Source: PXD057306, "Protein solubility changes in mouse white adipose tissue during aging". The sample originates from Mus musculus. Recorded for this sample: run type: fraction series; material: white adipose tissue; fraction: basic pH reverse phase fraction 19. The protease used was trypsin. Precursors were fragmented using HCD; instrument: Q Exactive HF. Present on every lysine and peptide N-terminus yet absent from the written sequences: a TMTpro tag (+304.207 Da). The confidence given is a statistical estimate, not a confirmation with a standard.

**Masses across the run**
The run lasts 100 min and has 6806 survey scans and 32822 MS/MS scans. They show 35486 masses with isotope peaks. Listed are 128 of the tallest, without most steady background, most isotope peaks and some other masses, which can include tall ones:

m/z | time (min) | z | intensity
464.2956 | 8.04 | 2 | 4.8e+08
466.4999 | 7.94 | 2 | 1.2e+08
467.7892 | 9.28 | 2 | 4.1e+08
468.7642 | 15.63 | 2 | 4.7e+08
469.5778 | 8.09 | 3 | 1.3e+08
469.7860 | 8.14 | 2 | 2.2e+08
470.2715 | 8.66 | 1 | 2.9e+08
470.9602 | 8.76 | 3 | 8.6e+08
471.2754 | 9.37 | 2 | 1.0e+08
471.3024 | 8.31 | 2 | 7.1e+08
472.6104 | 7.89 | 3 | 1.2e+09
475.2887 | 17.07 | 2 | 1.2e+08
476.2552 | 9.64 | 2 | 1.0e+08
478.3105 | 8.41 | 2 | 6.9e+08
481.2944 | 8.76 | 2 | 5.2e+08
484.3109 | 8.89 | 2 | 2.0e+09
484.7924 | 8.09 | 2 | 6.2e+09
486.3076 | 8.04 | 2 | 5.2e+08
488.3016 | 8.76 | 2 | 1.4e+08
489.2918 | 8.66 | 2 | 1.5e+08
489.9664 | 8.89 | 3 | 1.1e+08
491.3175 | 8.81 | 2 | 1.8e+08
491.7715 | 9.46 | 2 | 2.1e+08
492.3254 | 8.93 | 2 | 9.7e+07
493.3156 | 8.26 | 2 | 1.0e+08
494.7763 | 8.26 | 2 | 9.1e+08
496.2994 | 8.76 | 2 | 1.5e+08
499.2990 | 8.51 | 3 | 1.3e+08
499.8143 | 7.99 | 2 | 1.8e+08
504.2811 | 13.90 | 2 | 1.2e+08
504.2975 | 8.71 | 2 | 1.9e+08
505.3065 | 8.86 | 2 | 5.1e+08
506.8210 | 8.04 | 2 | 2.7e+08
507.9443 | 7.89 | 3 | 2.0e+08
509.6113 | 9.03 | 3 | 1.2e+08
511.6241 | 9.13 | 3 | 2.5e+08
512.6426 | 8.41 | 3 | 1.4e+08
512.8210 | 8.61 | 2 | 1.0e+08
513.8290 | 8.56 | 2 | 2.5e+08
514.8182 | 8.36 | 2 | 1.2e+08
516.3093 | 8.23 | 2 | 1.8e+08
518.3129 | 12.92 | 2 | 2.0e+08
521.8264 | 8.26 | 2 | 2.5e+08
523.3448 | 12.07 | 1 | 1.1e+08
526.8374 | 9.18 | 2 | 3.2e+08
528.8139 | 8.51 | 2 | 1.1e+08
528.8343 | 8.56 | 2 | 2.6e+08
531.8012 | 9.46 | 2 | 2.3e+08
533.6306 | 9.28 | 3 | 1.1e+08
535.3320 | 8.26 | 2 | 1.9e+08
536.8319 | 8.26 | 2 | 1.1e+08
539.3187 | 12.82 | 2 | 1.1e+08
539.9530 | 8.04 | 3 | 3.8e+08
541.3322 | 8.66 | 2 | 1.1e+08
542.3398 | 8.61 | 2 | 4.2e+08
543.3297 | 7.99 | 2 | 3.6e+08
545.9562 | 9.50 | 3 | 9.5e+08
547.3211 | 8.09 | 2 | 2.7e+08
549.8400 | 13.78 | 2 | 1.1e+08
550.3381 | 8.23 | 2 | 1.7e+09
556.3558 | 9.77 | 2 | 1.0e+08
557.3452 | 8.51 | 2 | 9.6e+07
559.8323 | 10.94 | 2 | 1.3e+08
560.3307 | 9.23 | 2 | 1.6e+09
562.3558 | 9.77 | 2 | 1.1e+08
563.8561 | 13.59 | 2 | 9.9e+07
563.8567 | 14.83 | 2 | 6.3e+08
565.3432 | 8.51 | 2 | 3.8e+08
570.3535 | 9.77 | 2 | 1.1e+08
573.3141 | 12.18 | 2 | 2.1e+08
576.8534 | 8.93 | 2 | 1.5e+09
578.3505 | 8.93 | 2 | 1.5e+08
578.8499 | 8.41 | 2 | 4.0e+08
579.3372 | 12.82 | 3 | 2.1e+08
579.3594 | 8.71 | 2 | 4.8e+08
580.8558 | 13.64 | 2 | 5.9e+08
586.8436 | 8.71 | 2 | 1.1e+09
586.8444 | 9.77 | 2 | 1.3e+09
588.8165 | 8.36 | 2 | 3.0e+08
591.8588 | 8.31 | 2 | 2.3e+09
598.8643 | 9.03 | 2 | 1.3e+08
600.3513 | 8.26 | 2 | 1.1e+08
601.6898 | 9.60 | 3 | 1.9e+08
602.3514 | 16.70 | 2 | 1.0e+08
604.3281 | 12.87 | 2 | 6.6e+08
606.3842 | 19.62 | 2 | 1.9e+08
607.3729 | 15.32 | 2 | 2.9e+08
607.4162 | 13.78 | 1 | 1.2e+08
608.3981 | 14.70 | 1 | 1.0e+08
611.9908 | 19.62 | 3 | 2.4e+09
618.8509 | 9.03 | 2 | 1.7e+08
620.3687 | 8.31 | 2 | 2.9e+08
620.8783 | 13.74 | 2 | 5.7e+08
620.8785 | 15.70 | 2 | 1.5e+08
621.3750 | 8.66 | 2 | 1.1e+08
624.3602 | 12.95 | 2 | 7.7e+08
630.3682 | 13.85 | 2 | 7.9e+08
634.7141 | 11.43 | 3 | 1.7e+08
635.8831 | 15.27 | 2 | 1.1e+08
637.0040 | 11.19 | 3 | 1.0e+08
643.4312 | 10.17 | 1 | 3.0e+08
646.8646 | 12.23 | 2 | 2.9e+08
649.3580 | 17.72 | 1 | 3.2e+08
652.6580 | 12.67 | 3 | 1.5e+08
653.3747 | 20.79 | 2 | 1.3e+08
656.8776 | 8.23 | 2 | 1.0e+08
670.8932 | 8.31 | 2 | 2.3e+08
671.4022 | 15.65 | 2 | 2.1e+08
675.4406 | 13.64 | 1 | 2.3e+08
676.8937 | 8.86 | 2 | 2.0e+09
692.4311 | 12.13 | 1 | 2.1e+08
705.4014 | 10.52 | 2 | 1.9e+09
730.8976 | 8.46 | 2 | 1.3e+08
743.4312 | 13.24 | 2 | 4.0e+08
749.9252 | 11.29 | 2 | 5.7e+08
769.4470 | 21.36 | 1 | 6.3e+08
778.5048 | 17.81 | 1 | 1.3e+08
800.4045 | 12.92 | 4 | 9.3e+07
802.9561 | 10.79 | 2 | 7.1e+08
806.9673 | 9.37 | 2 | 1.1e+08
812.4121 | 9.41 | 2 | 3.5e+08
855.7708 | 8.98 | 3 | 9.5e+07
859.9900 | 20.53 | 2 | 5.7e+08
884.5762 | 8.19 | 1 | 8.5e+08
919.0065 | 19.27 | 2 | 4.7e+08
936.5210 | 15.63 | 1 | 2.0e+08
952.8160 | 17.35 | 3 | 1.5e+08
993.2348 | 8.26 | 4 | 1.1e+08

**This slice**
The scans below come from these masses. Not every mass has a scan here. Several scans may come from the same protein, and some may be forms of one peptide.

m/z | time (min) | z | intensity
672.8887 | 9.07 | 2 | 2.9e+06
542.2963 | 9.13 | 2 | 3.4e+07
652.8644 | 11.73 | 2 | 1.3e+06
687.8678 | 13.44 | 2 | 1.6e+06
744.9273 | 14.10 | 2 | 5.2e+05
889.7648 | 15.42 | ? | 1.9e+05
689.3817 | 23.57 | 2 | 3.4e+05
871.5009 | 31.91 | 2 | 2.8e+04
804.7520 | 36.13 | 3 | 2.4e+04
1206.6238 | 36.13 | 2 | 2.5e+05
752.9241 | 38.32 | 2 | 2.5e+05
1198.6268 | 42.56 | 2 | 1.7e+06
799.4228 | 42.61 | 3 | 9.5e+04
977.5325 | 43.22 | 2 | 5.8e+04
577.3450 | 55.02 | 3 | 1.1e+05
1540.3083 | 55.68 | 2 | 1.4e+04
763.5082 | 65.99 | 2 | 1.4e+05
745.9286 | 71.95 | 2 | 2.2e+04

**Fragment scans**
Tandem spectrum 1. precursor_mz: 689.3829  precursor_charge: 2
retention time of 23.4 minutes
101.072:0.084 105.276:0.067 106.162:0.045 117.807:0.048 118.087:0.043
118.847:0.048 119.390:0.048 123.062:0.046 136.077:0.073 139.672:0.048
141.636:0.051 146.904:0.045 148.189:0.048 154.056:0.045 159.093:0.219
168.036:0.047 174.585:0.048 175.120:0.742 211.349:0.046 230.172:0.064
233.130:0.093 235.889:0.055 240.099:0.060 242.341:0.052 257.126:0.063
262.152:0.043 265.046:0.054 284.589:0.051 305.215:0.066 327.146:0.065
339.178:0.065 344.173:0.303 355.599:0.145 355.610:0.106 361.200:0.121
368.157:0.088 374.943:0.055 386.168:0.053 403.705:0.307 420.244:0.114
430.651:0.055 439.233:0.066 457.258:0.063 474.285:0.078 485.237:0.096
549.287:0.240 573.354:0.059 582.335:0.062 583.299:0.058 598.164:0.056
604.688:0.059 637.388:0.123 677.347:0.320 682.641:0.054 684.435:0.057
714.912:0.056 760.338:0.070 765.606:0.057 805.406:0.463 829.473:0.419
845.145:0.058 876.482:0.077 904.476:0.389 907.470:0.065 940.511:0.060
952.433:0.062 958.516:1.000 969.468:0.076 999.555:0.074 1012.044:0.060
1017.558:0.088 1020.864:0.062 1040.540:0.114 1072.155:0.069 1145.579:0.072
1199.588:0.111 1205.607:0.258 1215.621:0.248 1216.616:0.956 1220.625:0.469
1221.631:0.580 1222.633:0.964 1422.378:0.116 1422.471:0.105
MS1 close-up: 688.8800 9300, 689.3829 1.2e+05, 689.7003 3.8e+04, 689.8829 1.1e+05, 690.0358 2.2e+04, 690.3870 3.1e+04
Annotation: 175.120 [y1 +R]; 361.200 [y2 +W]; 474.285 [y3 +I]; 573.354 [y4 +V]; 829.473 [y6 +QQ]; 958.516 [y7 +E]; 420.244 [b1 +D]; 549.287 [b2 +E]; 677.347 [b3 +Q]; 805.406 [b4 +Q]; 904.476 [b5 +V]; 1017.558 [b6 +I]; 344.173 [y2-NH3]; 457.258 [y3-NH3]; 940.511 [y7-H2O]; 999.555 [b6-H2O]; 876.482 [a5]; 368.157 [int(EQQ-H2O)]; 386.168 [int(EQQ)]; 485.237 [int(EQQV)]; 101.072 [imm Q]; 159.093 [imm W]; 305.215 [whole tag]
Sequences that fit:
1. DEQQVIWR, 0.99
From: Macrophage mannose receptor 1 (Mrc1, Q61830)

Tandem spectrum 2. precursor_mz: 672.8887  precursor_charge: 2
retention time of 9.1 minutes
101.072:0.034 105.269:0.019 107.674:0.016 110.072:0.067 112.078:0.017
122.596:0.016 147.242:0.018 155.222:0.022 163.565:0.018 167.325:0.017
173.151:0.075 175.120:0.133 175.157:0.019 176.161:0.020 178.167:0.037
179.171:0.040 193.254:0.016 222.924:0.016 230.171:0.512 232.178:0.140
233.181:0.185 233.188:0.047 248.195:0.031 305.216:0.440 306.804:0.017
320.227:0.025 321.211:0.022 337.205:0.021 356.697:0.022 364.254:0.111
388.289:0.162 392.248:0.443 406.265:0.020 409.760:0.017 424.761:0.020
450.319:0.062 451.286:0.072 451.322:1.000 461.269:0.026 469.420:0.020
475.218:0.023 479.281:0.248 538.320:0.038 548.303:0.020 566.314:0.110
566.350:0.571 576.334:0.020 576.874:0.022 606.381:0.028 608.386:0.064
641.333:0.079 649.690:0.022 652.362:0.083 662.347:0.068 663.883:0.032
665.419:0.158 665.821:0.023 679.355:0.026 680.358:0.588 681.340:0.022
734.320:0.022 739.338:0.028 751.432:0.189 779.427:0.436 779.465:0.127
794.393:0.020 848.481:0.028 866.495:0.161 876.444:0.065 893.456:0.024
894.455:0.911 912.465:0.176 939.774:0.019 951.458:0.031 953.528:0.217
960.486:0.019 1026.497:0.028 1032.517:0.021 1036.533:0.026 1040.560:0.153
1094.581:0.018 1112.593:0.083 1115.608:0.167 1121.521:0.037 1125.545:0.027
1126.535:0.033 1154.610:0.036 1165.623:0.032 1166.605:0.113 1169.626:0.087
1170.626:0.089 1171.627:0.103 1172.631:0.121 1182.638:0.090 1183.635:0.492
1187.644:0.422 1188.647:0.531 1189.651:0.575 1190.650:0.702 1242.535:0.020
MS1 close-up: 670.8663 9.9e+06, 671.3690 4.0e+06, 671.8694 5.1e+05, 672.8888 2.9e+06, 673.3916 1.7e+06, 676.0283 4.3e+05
Annotation: 451.322 [y1 +K]; 566.350 [y2 +D]; 665.419 [y3 +V]; 779.465 [y4 +N]; 866.495 [y5 +S]; 953.528 [y6 +S]; 392.248 [b1 +S]; 479.281 [b2 +S]; 566.314 [b3 +S]; 680.358 [b4 +N]; 779.427 [b5 +V]; 894.455 [b6 +D]; 848.481 [y5-H2O]; 461.269 [b2-H2O]; 548.303 [b3-H2O]; 662.347 [b4-H2O]; 876.444 [b6-H2O]; 364.254 [a1]; 451.286 [a2]; 538.320 [a3]; 652.362 [a4]; 751.432 [a5]; 663.883 [parent-H2O²⁺]; 305.216 [whole tag]
Sequences that fit:
1. SSSNVDK, 0.99
From: Rho-associated protein kinase 1 (Rock1, P70335)

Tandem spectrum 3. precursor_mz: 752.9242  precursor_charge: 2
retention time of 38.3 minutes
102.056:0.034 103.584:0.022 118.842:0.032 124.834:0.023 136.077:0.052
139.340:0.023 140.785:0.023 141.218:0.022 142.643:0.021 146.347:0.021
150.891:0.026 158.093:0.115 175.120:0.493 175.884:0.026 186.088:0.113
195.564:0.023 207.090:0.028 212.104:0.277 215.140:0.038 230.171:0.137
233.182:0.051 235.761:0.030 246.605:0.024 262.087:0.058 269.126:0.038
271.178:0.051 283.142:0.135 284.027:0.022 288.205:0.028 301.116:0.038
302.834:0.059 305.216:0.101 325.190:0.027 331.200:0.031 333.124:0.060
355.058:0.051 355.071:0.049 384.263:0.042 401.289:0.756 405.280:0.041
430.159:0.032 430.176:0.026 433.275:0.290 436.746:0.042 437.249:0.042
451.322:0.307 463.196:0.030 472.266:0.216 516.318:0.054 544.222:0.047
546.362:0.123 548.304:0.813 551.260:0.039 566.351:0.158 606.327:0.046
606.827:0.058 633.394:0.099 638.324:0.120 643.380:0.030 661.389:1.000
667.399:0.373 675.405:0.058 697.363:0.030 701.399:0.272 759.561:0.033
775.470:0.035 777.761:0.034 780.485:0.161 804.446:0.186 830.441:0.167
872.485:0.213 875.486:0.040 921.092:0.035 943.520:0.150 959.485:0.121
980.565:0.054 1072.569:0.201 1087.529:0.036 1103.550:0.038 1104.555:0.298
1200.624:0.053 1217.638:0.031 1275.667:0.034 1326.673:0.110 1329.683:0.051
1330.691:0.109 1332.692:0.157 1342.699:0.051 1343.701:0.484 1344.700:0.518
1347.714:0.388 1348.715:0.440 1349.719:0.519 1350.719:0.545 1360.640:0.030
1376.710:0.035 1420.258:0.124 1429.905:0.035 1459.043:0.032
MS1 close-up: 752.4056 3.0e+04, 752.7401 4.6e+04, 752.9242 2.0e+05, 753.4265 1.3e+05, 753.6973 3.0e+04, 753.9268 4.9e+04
Annotation: 175.120 [y1 +R]; 288.205 [y2 +L]; 401.289 [y3 +L]; 516.318 [y4 +D]; 701.399 [y6 +AN]; 830.441 [y7 +E]; 959.485 [y8 +E]; 1072.569 [y9 +L]; 433.275 [b1 +Q]; 546.362 [b2 +L]; 675.405 [b3 +E]; 804.446 [b4 +E]; 875.486 [b5 +A]; 1104.555 [b7 +ND]; 1217.638 [b8 +L]; 158.093 [y1-NH3]; 271.178 [y2-NH3]; 384.263 [y3-NH3]; 1087.529 [b7-NH3]; 1200.624 [b8-NH3]; 405.280 [a1]; 301.116 [int(AND)]; 430.159 [int(EAND)]; 102.056 [imm E]; 305.216 [whole tag]
Sequences that fit:
1. QLEEANDLLR, 0.99
From: Rho-associated protein kinase 1 (Rock1, P70335)

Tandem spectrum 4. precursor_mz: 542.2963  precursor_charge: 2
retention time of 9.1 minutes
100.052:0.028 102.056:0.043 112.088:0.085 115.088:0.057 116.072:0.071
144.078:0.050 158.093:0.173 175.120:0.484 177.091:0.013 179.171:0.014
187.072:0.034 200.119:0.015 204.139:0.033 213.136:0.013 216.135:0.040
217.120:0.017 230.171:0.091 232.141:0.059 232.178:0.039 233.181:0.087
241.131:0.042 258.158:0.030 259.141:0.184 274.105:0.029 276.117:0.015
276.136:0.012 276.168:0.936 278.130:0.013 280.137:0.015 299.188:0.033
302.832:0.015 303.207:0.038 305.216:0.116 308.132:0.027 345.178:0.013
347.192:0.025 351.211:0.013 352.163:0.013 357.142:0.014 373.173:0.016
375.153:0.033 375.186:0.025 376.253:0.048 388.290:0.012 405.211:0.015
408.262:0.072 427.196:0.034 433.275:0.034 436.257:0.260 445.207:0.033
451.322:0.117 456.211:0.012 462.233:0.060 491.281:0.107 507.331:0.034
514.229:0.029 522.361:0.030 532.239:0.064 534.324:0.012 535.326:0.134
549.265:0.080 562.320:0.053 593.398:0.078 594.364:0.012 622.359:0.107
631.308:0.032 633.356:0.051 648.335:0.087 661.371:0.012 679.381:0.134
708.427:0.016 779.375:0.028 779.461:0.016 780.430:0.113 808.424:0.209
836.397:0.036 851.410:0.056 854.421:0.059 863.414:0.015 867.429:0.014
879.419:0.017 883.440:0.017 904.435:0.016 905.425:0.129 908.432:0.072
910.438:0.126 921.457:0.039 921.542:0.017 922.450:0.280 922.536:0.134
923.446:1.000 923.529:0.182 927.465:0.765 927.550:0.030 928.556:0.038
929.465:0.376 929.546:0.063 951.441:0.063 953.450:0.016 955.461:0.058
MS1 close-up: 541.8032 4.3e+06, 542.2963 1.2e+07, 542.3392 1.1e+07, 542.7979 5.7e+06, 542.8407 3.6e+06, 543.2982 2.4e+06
Annotation: 175.120 [y1 +R]; 276.168 [y2 +T]; 405.211 [y3 +E]; 462.233 [y4 +G]; 549.265 [y5 +S]; 648.335 [y6 +V]; 436.257 [b1 +M]; 535.326 [b2 +V]; 622.359 [b3 +S]; 679.381 [b4 +G]; 808.424 [b5 +E]; 158.093 [y1-NH3]; 258.158 [y2-H2O]; 259.141 [y2-NH3]; 445.207 [y4-NH3]; 532.239 [y5-NH3]; 631.308 [y6-NH3]; 661.371 [b4-H2O]; 408.262 [a1]; 507.331 [a2]; 594.364 [a3]; 780.430 [a5]; 274.105 [int(SGE)]; 373.173 [int(VSGE)]; 375.153 [int(SGET)]; 102.056 [imm E]; 112.088 [imm R-NH3]; 305.216 [whole tag]
Sequences that fit:
1. MVSGETR, 0.99
From: L-lactate dehydrogenase C chain (Ldhc, P00342)

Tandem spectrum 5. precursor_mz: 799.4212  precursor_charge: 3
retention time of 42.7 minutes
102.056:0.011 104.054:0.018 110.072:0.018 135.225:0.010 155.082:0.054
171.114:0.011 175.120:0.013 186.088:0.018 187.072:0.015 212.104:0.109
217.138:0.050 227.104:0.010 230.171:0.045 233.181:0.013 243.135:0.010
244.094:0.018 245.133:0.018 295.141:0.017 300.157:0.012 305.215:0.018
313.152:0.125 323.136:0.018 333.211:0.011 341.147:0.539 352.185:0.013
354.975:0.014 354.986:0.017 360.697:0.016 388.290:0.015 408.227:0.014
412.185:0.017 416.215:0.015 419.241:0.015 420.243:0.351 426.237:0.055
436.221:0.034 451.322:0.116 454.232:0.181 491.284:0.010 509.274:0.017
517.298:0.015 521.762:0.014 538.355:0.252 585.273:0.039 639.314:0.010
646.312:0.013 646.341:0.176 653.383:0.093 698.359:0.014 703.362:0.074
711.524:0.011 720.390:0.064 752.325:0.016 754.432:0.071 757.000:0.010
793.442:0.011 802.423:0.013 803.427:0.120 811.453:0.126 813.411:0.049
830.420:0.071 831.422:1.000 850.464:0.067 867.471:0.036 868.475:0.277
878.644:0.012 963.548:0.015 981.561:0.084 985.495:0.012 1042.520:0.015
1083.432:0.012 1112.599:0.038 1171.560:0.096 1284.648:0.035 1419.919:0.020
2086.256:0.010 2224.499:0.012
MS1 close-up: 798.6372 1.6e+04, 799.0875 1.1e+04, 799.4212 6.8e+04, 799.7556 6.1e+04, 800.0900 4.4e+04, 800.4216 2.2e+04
Annotation: 451.322 [y1 +K]; 538.355 [y2 +S]; 653.383 [y3 +D]; 754.432 [y4 +T]; 811.453 [y5 +G]; 868.475 [y6 +G]; 981.561 [y7 +L]; 491.284 [y7²⁺]; 1112.599 [y8 +M]; 420.243 [b1 +D]; 517.298 [b2 +P]; 646.341 [b3 +E]; 703.362 [b4 +G]; 831.422 [b5 +Q]; 985.495 [b7 +PG]; 1042.520 [b8 +G]; 1171.560 [b9 +E]; 1284.648 [b10 +L]; 793.442 [y5-H2O]; 850.464 [y6-H2O]; 963.548 [y7-H2O]; 813.411 [b5-H2O]; 803.427 [a5]; 155.082 [int(PG)]; 171.114 [int(LG)]; 186.088 [int(GQ)]; 187.072 [int(EG)]; 212.104 [int(PGG)]; 217.138 [int(LM-CO)]; 227.104 [int(PE)]; 243.135 [int(EL)]; 244.094 [int(GGE)]; 245.133 [int(LM)]; 300.157 [int(GEL)]; 341.147 [int(PGGE)]; 412.185 [int(PEGQ)]; 454.232 [int(PGGEL)]; 585.273 [int(PGGELM)]; 102.056 [imm E]; 104.054 [imm M]; 305.215 [whole tag]
Sequences that fit:
1. DPEGQPGGELMLGGTDSK, 0.99
From: Cathepsin D (Ctsd, P18242)

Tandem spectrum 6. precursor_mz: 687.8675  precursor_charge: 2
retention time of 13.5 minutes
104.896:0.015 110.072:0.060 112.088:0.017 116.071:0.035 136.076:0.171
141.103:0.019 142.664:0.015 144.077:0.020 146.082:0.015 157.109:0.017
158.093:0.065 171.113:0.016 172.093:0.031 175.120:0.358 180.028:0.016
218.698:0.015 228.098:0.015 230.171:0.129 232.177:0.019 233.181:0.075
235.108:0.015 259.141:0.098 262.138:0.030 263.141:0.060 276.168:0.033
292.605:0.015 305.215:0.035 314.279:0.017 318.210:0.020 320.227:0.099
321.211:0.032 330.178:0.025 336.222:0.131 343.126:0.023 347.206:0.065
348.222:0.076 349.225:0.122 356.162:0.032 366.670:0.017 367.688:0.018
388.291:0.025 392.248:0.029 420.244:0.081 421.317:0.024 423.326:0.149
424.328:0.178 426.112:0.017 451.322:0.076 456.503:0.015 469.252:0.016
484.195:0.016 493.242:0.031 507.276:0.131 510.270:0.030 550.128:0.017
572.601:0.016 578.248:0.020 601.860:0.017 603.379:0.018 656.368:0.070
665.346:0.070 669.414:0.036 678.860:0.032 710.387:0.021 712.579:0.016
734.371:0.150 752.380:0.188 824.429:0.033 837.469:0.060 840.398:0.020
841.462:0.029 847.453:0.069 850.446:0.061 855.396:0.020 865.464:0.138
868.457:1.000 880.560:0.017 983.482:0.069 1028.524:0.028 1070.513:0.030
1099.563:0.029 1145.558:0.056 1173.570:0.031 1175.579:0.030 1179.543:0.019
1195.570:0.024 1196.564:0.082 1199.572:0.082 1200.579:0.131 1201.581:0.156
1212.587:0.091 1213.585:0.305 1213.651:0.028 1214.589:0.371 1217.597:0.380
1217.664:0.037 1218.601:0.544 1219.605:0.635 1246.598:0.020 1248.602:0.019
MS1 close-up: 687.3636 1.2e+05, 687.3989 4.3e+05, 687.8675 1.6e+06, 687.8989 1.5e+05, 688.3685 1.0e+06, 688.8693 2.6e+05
Annotation: 175.120 [y1 +R]; 276.168 [y2 +T]; 347.206 [y3 +A]; 510.270 [y4 +Y]; 710.387 [y6 +SL]; 868.457 [y8 +GT]; 983.482 [y9 +D]; 392.248 [b1 +S]; 507.276 [b2 +D]; 665.346 [b4 +GT]; 752.380 [b5 +S]; 865.464 [b6 +L]; 1028.524 [b7 +Y]; 1099.563 [b8 +A]; 157.109 [y1-H2O]; 158.093 [y1-NH3]; 259.141 [y2-NH3]; 330.178 [y3-NH3]; 493.242 [y4-NH3]; 850.446 [y8-H2O]; 734.371 [b5-H2O]; 847.453 [b6-H2O]; 837.469 [a6]; 678.860 [parent-H2O²⁺]; 112.088 [imm R-NH3]; 136.076 [imm Y]; 305.215 [whole tag]
Sequences that fit:
1. SDGTSLYATR, 0.99
From: Probable arginine--tRNA ligase, mitochondrial (Rars2, Q3U186)

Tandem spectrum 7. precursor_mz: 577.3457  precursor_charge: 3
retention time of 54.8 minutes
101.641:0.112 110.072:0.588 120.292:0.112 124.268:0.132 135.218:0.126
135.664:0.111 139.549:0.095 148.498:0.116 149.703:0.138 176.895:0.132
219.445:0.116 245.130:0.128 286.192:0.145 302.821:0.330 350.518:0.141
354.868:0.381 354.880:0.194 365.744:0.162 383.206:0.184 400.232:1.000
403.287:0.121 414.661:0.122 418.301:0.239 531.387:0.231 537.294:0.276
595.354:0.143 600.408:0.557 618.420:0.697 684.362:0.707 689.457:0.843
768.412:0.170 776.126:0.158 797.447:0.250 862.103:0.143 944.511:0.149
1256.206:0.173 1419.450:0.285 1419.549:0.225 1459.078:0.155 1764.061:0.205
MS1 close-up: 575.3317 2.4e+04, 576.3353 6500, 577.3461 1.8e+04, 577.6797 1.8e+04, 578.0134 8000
Annotation: 400.232 [y3 +PQR]; 537.294 [y4 +H]; 684.362 [y5 +F]; 797.447 [y6 +L]; 944.511 [y7 +F]; 418.301 [b1 +L]; 531.387 [b2 +I]; 618.420 [b3 +S]; 689.457 [b4 +A]; 383.206 [y3-NH3]; 600.408 [b3-H2O]; 245.130 [int(PF)]; 110.072 [imm H]
Sequences that fit:
1. LISAPFLFHPQR, 0.99
From: Galectin-12 (Lgals12, Q91VD1)

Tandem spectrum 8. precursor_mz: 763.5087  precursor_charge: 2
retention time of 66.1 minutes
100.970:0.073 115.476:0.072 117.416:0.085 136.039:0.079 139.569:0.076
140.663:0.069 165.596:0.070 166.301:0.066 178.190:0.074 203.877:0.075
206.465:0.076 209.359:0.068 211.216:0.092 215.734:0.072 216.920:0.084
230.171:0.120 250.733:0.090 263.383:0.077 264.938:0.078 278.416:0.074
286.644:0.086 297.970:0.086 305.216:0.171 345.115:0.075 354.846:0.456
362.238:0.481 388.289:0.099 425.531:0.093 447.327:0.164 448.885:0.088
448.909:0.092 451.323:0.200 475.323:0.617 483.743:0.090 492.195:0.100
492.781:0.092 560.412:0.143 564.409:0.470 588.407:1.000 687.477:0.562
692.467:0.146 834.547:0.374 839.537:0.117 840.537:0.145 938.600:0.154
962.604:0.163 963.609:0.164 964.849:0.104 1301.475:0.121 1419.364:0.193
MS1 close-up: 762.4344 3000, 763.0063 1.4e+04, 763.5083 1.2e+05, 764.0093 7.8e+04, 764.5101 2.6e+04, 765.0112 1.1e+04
Annotation: 451.323 [y1 +K]; 564.409 [y2 +L]; 692.467 [y3 +Q]; 839.537 [y4 +F]; 938.600 [y5 +V]; 362.238 [b1 +G]; 475.323 [b2 +I]; 588.407 [b3 +L]; 687.477 [b4 +V]; 834.547 [b5 +F]; 962.604 [b6 +Q]; 447.327 [a2]; 560.412 [a3]; 305.216 [whole tag]; 963.609 [b6 13C]
Sequences that fit:
1. GILVFQLK, 0.99
From: Afadin (Afdn, Q9QZQ1)

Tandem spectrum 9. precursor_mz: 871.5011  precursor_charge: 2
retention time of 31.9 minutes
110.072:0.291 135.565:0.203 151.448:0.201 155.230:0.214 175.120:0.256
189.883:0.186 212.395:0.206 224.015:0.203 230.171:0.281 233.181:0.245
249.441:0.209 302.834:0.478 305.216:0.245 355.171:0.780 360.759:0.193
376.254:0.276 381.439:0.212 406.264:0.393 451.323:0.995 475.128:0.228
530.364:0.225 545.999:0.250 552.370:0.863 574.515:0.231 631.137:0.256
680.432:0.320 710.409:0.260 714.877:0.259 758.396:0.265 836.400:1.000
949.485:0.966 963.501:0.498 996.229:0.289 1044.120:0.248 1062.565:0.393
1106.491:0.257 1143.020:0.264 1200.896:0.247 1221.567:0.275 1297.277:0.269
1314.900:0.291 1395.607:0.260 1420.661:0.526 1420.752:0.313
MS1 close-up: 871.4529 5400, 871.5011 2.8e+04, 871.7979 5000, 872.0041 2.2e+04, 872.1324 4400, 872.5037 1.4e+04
Annotation: 451.323 [y1 +K]; 552.370 [y2 +T]; 680.432 [y3 +Q]; 406.264 [b1 +T]; 836.400 [b5]; 949.485 [b6 +L]; 1062.565 [b7 +L]; 305.216 [whole tag]
Sequences that fit:
1. TEEGDLLQTK, 0.99
From: Structural maintenance of chromosomes protein 2 (Smc2, Q8CG48)

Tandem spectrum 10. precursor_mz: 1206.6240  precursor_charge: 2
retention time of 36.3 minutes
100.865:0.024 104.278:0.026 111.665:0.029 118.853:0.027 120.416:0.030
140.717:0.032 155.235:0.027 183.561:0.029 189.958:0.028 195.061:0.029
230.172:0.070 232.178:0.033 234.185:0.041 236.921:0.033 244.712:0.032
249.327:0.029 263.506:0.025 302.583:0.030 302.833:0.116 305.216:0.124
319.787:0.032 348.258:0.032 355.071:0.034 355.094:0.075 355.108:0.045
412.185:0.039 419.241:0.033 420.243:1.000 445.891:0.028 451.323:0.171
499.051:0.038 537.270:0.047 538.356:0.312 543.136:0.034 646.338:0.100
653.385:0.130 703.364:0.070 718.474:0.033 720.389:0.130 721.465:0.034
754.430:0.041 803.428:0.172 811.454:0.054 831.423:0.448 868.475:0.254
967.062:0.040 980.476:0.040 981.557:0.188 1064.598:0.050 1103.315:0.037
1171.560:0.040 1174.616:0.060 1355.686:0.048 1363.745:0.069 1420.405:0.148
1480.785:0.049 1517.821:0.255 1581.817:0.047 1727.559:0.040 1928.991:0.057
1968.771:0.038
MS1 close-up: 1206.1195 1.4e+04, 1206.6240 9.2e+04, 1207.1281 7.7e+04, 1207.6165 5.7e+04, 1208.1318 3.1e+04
Compared with scan 5, the neutral mass is about 15.99 Da heavier. The peaks in common include scan 5's b9, y1, y2, y3, y4, y5, y6 and y7.
Annotation: 451.323 [y1 +K]; 538.356 [y2 +S]; 653.385 [y3 +D]; 754.430 [y4 +T]; 811.454 [y5 +G]; 868.475 [y6 +G]; 981.557 [y7 +L]; 1581.817 [y13]; 420.243 [b1 +D]; 646.338 [b3 +PE]; 703.364 [b4 +G]; 831.423 [b5 +Q]; 1171.560 [b9]; 1064.598 [y8-CH4SO]; 1363.745 [y11-CH4SO]; 1517.821 [y13-CH4SO]; 1928.991 [y17-CH4SO]; 803.428 [a5]; 1174.616 [parent-CH4SO²⁺]; 412.185 [int(PEGQ)]; 305.216 [whole tag]
Sequences that fit:
1. DPEGQPGGELM[+15.9949]LGGTDSK, 0.99
From: Cathepsin D (Ctsd, P18242)

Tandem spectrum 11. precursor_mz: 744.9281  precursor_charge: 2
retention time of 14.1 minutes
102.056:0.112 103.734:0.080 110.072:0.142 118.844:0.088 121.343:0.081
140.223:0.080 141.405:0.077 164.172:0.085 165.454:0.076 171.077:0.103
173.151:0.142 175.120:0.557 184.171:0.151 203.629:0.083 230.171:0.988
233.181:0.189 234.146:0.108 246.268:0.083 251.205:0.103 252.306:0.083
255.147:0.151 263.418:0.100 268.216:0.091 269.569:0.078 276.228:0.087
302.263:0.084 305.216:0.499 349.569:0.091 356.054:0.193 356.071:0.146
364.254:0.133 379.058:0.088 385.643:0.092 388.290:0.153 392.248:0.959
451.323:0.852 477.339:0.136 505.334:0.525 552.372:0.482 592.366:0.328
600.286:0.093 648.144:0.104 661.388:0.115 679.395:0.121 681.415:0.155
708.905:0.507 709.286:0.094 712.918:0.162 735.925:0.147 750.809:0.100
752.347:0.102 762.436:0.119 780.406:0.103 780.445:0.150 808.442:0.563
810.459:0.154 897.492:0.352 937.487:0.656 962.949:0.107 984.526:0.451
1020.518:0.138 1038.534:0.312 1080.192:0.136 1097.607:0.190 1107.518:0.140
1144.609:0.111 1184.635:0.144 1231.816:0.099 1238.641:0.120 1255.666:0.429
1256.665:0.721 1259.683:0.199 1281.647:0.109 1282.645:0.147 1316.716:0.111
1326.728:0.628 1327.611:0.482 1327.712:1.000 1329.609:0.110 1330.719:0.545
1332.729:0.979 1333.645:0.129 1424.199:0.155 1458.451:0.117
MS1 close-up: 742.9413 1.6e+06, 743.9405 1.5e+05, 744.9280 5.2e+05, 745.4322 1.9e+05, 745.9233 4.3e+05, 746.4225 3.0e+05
Annotation: 451.323 [y1 +K]; 552.372 [y2 +T]; 681.415 [y3 +E]; 810.459 [y4 +E]; 897.492 [y5 +S]; 984.526 [y6 +S]; 1097.607 [y7 +L]; 392.248 [b1 +S]; 505.334 [b2 +L]; 592.366 [b3 +S]; 679.395 [b4 +S]; 808.442 [b5 +E]; 937.487 [b6 +E]; 1038.534 [b7 +T]; 661.388 [b4-H2O]; 1020.518 [b7-H2O]; 364.254 [a1]; 477.339 [a2]; 780.445 [a5]; 735.925 [parent-H2O²⁺]; 102.056 [imm E]; 305.216 [whole tag]
Sequences that fit:
1. SLSSEETK, 0.99
From: Steroid receptor RNA activator 1 (Sra1, Q80VJ2)

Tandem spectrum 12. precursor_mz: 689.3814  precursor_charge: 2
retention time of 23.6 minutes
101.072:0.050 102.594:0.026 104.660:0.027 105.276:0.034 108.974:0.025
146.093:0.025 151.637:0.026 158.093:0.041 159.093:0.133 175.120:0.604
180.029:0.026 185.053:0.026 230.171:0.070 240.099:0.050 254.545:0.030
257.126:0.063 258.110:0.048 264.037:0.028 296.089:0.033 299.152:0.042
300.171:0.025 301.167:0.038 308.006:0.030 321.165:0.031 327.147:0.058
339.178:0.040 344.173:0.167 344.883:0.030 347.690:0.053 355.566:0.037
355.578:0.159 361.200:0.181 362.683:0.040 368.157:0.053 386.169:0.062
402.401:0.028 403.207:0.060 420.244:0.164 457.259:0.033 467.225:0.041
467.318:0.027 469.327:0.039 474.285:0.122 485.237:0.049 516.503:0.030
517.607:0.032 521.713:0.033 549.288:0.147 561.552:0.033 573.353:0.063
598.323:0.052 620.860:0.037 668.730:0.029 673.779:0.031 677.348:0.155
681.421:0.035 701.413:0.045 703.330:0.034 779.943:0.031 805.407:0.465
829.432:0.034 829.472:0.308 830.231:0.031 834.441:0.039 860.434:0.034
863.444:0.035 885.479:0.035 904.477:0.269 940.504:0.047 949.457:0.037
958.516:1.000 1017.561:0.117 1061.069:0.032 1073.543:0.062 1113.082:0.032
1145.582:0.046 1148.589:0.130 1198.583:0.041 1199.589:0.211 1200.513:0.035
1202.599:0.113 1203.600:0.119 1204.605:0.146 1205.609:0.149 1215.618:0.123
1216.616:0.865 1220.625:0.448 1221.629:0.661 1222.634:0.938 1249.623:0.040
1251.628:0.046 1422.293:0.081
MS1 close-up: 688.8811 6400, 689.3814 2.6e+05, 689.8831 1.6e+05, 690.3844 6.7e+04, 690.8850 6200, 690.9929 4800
The same precursor as scan 1 and at about the same time. The peaks in common include scan 1's b5, b6, y1, y2, y3, y4, y6 and y7.
Annotation: 175.120 [y1 +R]; 361.200 [y2 +W]; 474.285 [y3 +I]; 573.353 [y4 +V]; 701.413 [y5 +Q]; 829.472 [y6 +Q]; 958.516 [y7 +E]; 420.244 [b1 +D]; 549.288 [b2 +E]; 677.348 [b3 +Q]; 805.407 [b4 +Q]; 904.477 [b5 +V]; 1017.561 [b6 +I]; 158.093 [y1-NH3]; 344.173 [y2-NH3]; 457.259 [y3-NH3]; 940.504 [y7-H2O]; 368.157 [int(EQQ-H2O)]; 386.169 [int(EQQ)]; 485.237 [int(EQQV)]; 101.072 [imm Q]; 159.093 [imm W]
Sequences that fit:
1. DEQQVIWR, 0.99
From: Macrophage mannose receptor 1 (Mrc1, Q61830)

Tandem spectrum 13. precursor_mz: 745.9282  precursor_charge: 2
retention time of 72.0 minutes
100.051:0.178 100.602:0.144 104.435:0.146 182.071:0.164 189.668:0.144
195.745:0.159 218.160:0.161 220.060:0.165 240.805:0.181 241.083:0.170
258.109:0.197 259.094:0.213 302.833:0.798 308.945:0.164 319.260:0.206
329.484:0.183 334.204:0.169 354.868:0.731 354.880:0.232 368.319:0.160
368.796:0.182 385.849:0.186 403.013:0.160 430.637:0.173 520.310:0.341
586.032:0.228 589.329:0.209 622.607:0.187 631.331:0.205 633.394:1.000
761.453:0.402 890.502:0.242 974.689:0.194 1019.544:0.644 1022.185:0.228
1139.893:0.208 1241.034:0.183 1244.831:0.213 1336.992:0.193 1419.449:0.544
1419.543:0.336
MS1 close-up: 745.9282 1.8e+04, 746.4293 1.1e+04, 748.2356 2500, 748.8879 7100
Annotation: 520.310 [b2 +NT]; 633.394 [b3 +I]; 761.453 [b4 +Q]; 890.502 [b5 +E]; 1019.544 [b6 +E]
Sequences that fit:
1. NTIQEEVVAAL, 0.98
From: Sialoadhesin (Siglec1, Q62230)

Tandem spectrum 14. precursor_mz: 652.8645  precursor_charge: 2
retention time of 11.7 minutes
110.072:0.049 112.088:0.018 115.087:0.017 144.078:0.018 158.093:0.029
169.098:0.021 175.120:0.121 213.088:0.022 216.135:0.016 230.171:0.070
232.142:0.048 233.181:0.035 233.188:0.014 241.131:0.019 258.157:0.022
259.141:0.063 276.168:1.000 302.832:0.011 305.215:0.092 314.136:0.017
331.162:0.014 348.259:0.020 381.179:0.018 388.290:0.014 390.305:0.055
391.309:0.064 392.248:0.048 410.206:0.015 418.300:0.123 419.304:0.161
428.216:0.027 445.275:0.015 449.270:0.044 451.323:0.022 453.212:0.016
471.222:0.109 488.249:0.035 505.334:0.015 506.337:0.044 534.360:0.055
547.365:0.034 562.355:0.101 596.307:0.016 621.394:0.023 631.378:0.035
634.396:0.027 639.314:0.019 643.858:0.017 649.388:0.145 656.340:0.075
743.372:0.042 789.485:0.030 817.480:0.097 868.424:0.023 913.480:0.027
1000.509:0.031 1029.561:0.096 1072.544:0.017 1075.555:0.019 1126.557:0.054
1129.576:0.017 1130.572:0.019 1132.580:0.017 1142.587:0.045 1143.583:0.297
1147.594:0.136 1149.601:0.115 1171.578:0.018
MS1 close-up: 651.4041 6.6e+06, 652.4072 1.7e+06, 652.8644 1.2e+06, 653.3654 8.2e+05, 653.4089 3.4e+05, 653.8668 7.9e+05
Annotation: 175.120 [y1 +R]; 276.168 [y2 +T]; 488.249 [y4 +PD]; 656.340 [y6 +PA]; 743.372 [y7 +S]; 913.480 [y9 +GL]; 392.248 [b1 +S]; 449.270 [b2 +G]; 562.355 [b3 +L]; 649.388 [b4 +S]; 817.480 [b6 +PA]; 1029.561 [b8 +PD]; 158.093 [y1-NH3]; 258.157 [y2-H2O]; 259.141 [y2-NH3]; 471.222 [y4-NH3]; 639.314 [y6-NH3]; 631.378 [b4-H2O]; 534.360 [a3]; 621.394 [a4]; 789.485 [a6]; 643.858 [parent-H2O²⁺]; 169.098 [int(PA)]; 213.088 [int(PD)]; 314.136 [int(PDT)]; 381.179 [int(PAPD)]; 112.088 [imm R-NH3]; 305.215 [whole tag]
Sequences that fit:
1. SGLSPAPDTR, 0.99
From: Sialoadhesin (Siglec1, Q62230)

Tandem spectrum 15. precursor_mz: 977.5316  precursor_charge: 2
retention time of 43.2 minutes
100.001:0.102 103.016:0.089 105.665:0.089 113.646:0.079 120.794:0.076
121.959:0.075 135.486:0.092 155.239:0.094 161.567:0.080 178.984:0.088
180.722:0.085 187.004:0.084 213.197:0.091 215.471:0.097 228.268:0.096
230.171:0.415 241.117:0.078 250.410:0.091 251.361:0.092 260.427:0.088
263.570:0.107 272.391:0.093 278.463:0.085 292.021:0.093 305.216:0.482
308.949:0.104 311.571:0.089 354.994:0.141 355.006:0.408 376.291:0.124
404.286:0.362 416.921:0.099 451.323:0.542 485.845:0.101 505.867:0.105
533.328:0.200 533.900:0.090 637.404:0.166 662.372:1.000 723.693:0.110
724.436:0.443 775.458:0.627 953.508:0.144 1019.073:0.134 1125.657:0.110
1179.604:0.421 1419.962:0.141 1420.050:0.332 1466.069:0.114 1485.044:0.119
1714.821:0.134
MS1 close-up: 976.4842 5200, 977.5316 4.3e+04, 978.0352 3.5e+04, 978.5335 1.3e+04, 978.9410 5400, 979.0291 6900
Annotation: 451.323 [y1 +K]; 637.404 [y2 +W]; 724.436 [y3 +S]; 953.508 [y5 +ND]; 1179.604 [y7 +PE]; 404.286 [b1 +V]; 533.328 [b2 +E]; 662.372 [b3 +E]; 775.458 [b4 +I]; 376.291 [a1]; 305.216 [whole tag]
Sequences that fit:
1. VEEIPENDSWK, 0.99
From: GDP-fucose protein O-fucosyltransferase 4 (Fut11, Q8BHC9)

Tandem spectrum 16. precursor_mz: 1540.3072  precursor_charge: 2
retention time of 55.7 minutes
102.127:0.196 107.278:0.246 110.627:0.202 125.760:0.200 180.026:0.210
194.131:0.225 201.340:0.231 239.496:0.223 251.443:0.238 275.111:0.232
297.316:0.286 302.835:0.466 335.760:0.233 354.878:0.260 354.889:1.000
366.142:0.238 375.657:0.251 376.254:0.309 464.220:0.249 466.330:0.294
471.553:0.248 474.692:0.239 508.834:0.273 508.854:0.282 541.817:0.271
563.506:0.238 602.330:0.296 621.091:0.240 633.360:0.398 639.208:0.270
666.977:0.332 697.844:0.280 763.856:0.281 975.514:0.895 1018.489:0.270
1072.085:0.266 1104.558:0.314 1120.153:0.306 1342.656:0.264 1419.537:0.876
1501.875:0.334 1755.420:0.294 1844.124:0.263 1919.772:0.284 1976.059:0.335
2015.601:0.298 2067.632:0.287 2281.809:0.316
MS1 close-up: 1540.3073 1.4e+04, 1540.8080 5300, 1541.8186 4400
Annotation: 602.330 [y5]; 1976.059 [y20]; 376.254 [b1 +A]; 633.360 [b3 +QE]; 975.514 [b7]; 1104.558 [b8 +E]
Sequences that fit:
1. AQEAAAEEPPPAVTPAASVSALDLGEQR, 0.60
From: Centromere protein V (Cenpv, Q9CXS4), if the peptide is right

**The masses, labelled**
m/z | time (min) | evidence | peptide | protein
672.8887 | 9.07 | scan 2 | SSSNVDK | Rock1
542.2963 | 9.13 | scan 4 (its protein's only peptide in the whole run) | MVSGETR | Ldhc (rests on one peptide)
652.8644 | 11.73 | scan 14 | SGLSPAPDTR | Siglec1
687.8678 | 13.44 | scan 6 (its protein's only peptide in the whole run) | SDGTSLYATR | Rars2 (rests on one peptide)
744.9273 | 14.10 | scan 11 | SLSSEETK | Sra1
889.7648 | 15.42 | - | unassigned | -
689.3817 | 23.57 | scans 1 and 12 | DEQQVIWR | Mrc1
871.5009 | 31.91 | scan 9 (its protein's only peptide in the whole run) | TEEGDLLQTK | Smc2 (rests on one peptide)
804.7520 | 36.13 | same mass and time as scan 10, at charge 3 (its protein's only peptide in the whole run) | DPEGQPGGELM[+15.9949]LGGTDSK | Ctsd (rests on one peptide)
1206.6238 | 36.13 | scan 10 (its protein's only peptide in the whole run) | DPEGQPGGELM[+15.9949]LGGTDSK | Ctsd (rests on one peptide)
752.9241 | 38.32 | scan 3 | QLEEANDLLR | Rock1
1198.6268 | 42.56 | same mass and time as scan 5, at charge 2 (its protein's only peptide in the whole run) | DPEGQPGGELMLGGTDSK | Ctsd (rests on one peptide)
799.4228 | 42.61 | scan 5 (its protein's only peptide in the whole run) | DPEGQPGGELMLGGTDSK | Ctsd (rests on one peptide)
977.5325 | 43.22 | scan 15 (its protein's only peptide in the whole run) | VEEIPENDSWK | Fut11 (rests on one peptide)
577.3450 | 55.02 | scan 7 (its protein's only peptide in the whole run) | LISAPFLFHPQR | Lgals12 (rests on one peptide)
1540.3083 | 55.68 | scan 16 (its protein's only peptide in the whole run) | AQEAAAEEPPPAVTPAASVSALDLGEQR (uncertain) | Cenpv, if the peptide is right (rests on one peptide)
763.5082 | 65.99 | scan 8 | GILVFQLK | Afdn
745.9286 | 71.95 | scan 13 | NTIQEEVVAAL | Siglec1

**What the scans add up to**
- Scans 2 and 3: 2 peptides of Rho-associated protein kinase 1 (Rock1, P70335). These scans cover residues 416-422 and 546-555 of its 1354 residues.
- Scans 13 and 14: 2 peptides of Sialoadhesin (Siglec1, Q62230). These scans cover residues 534-543 and 1685-1695 of its 1695 residues.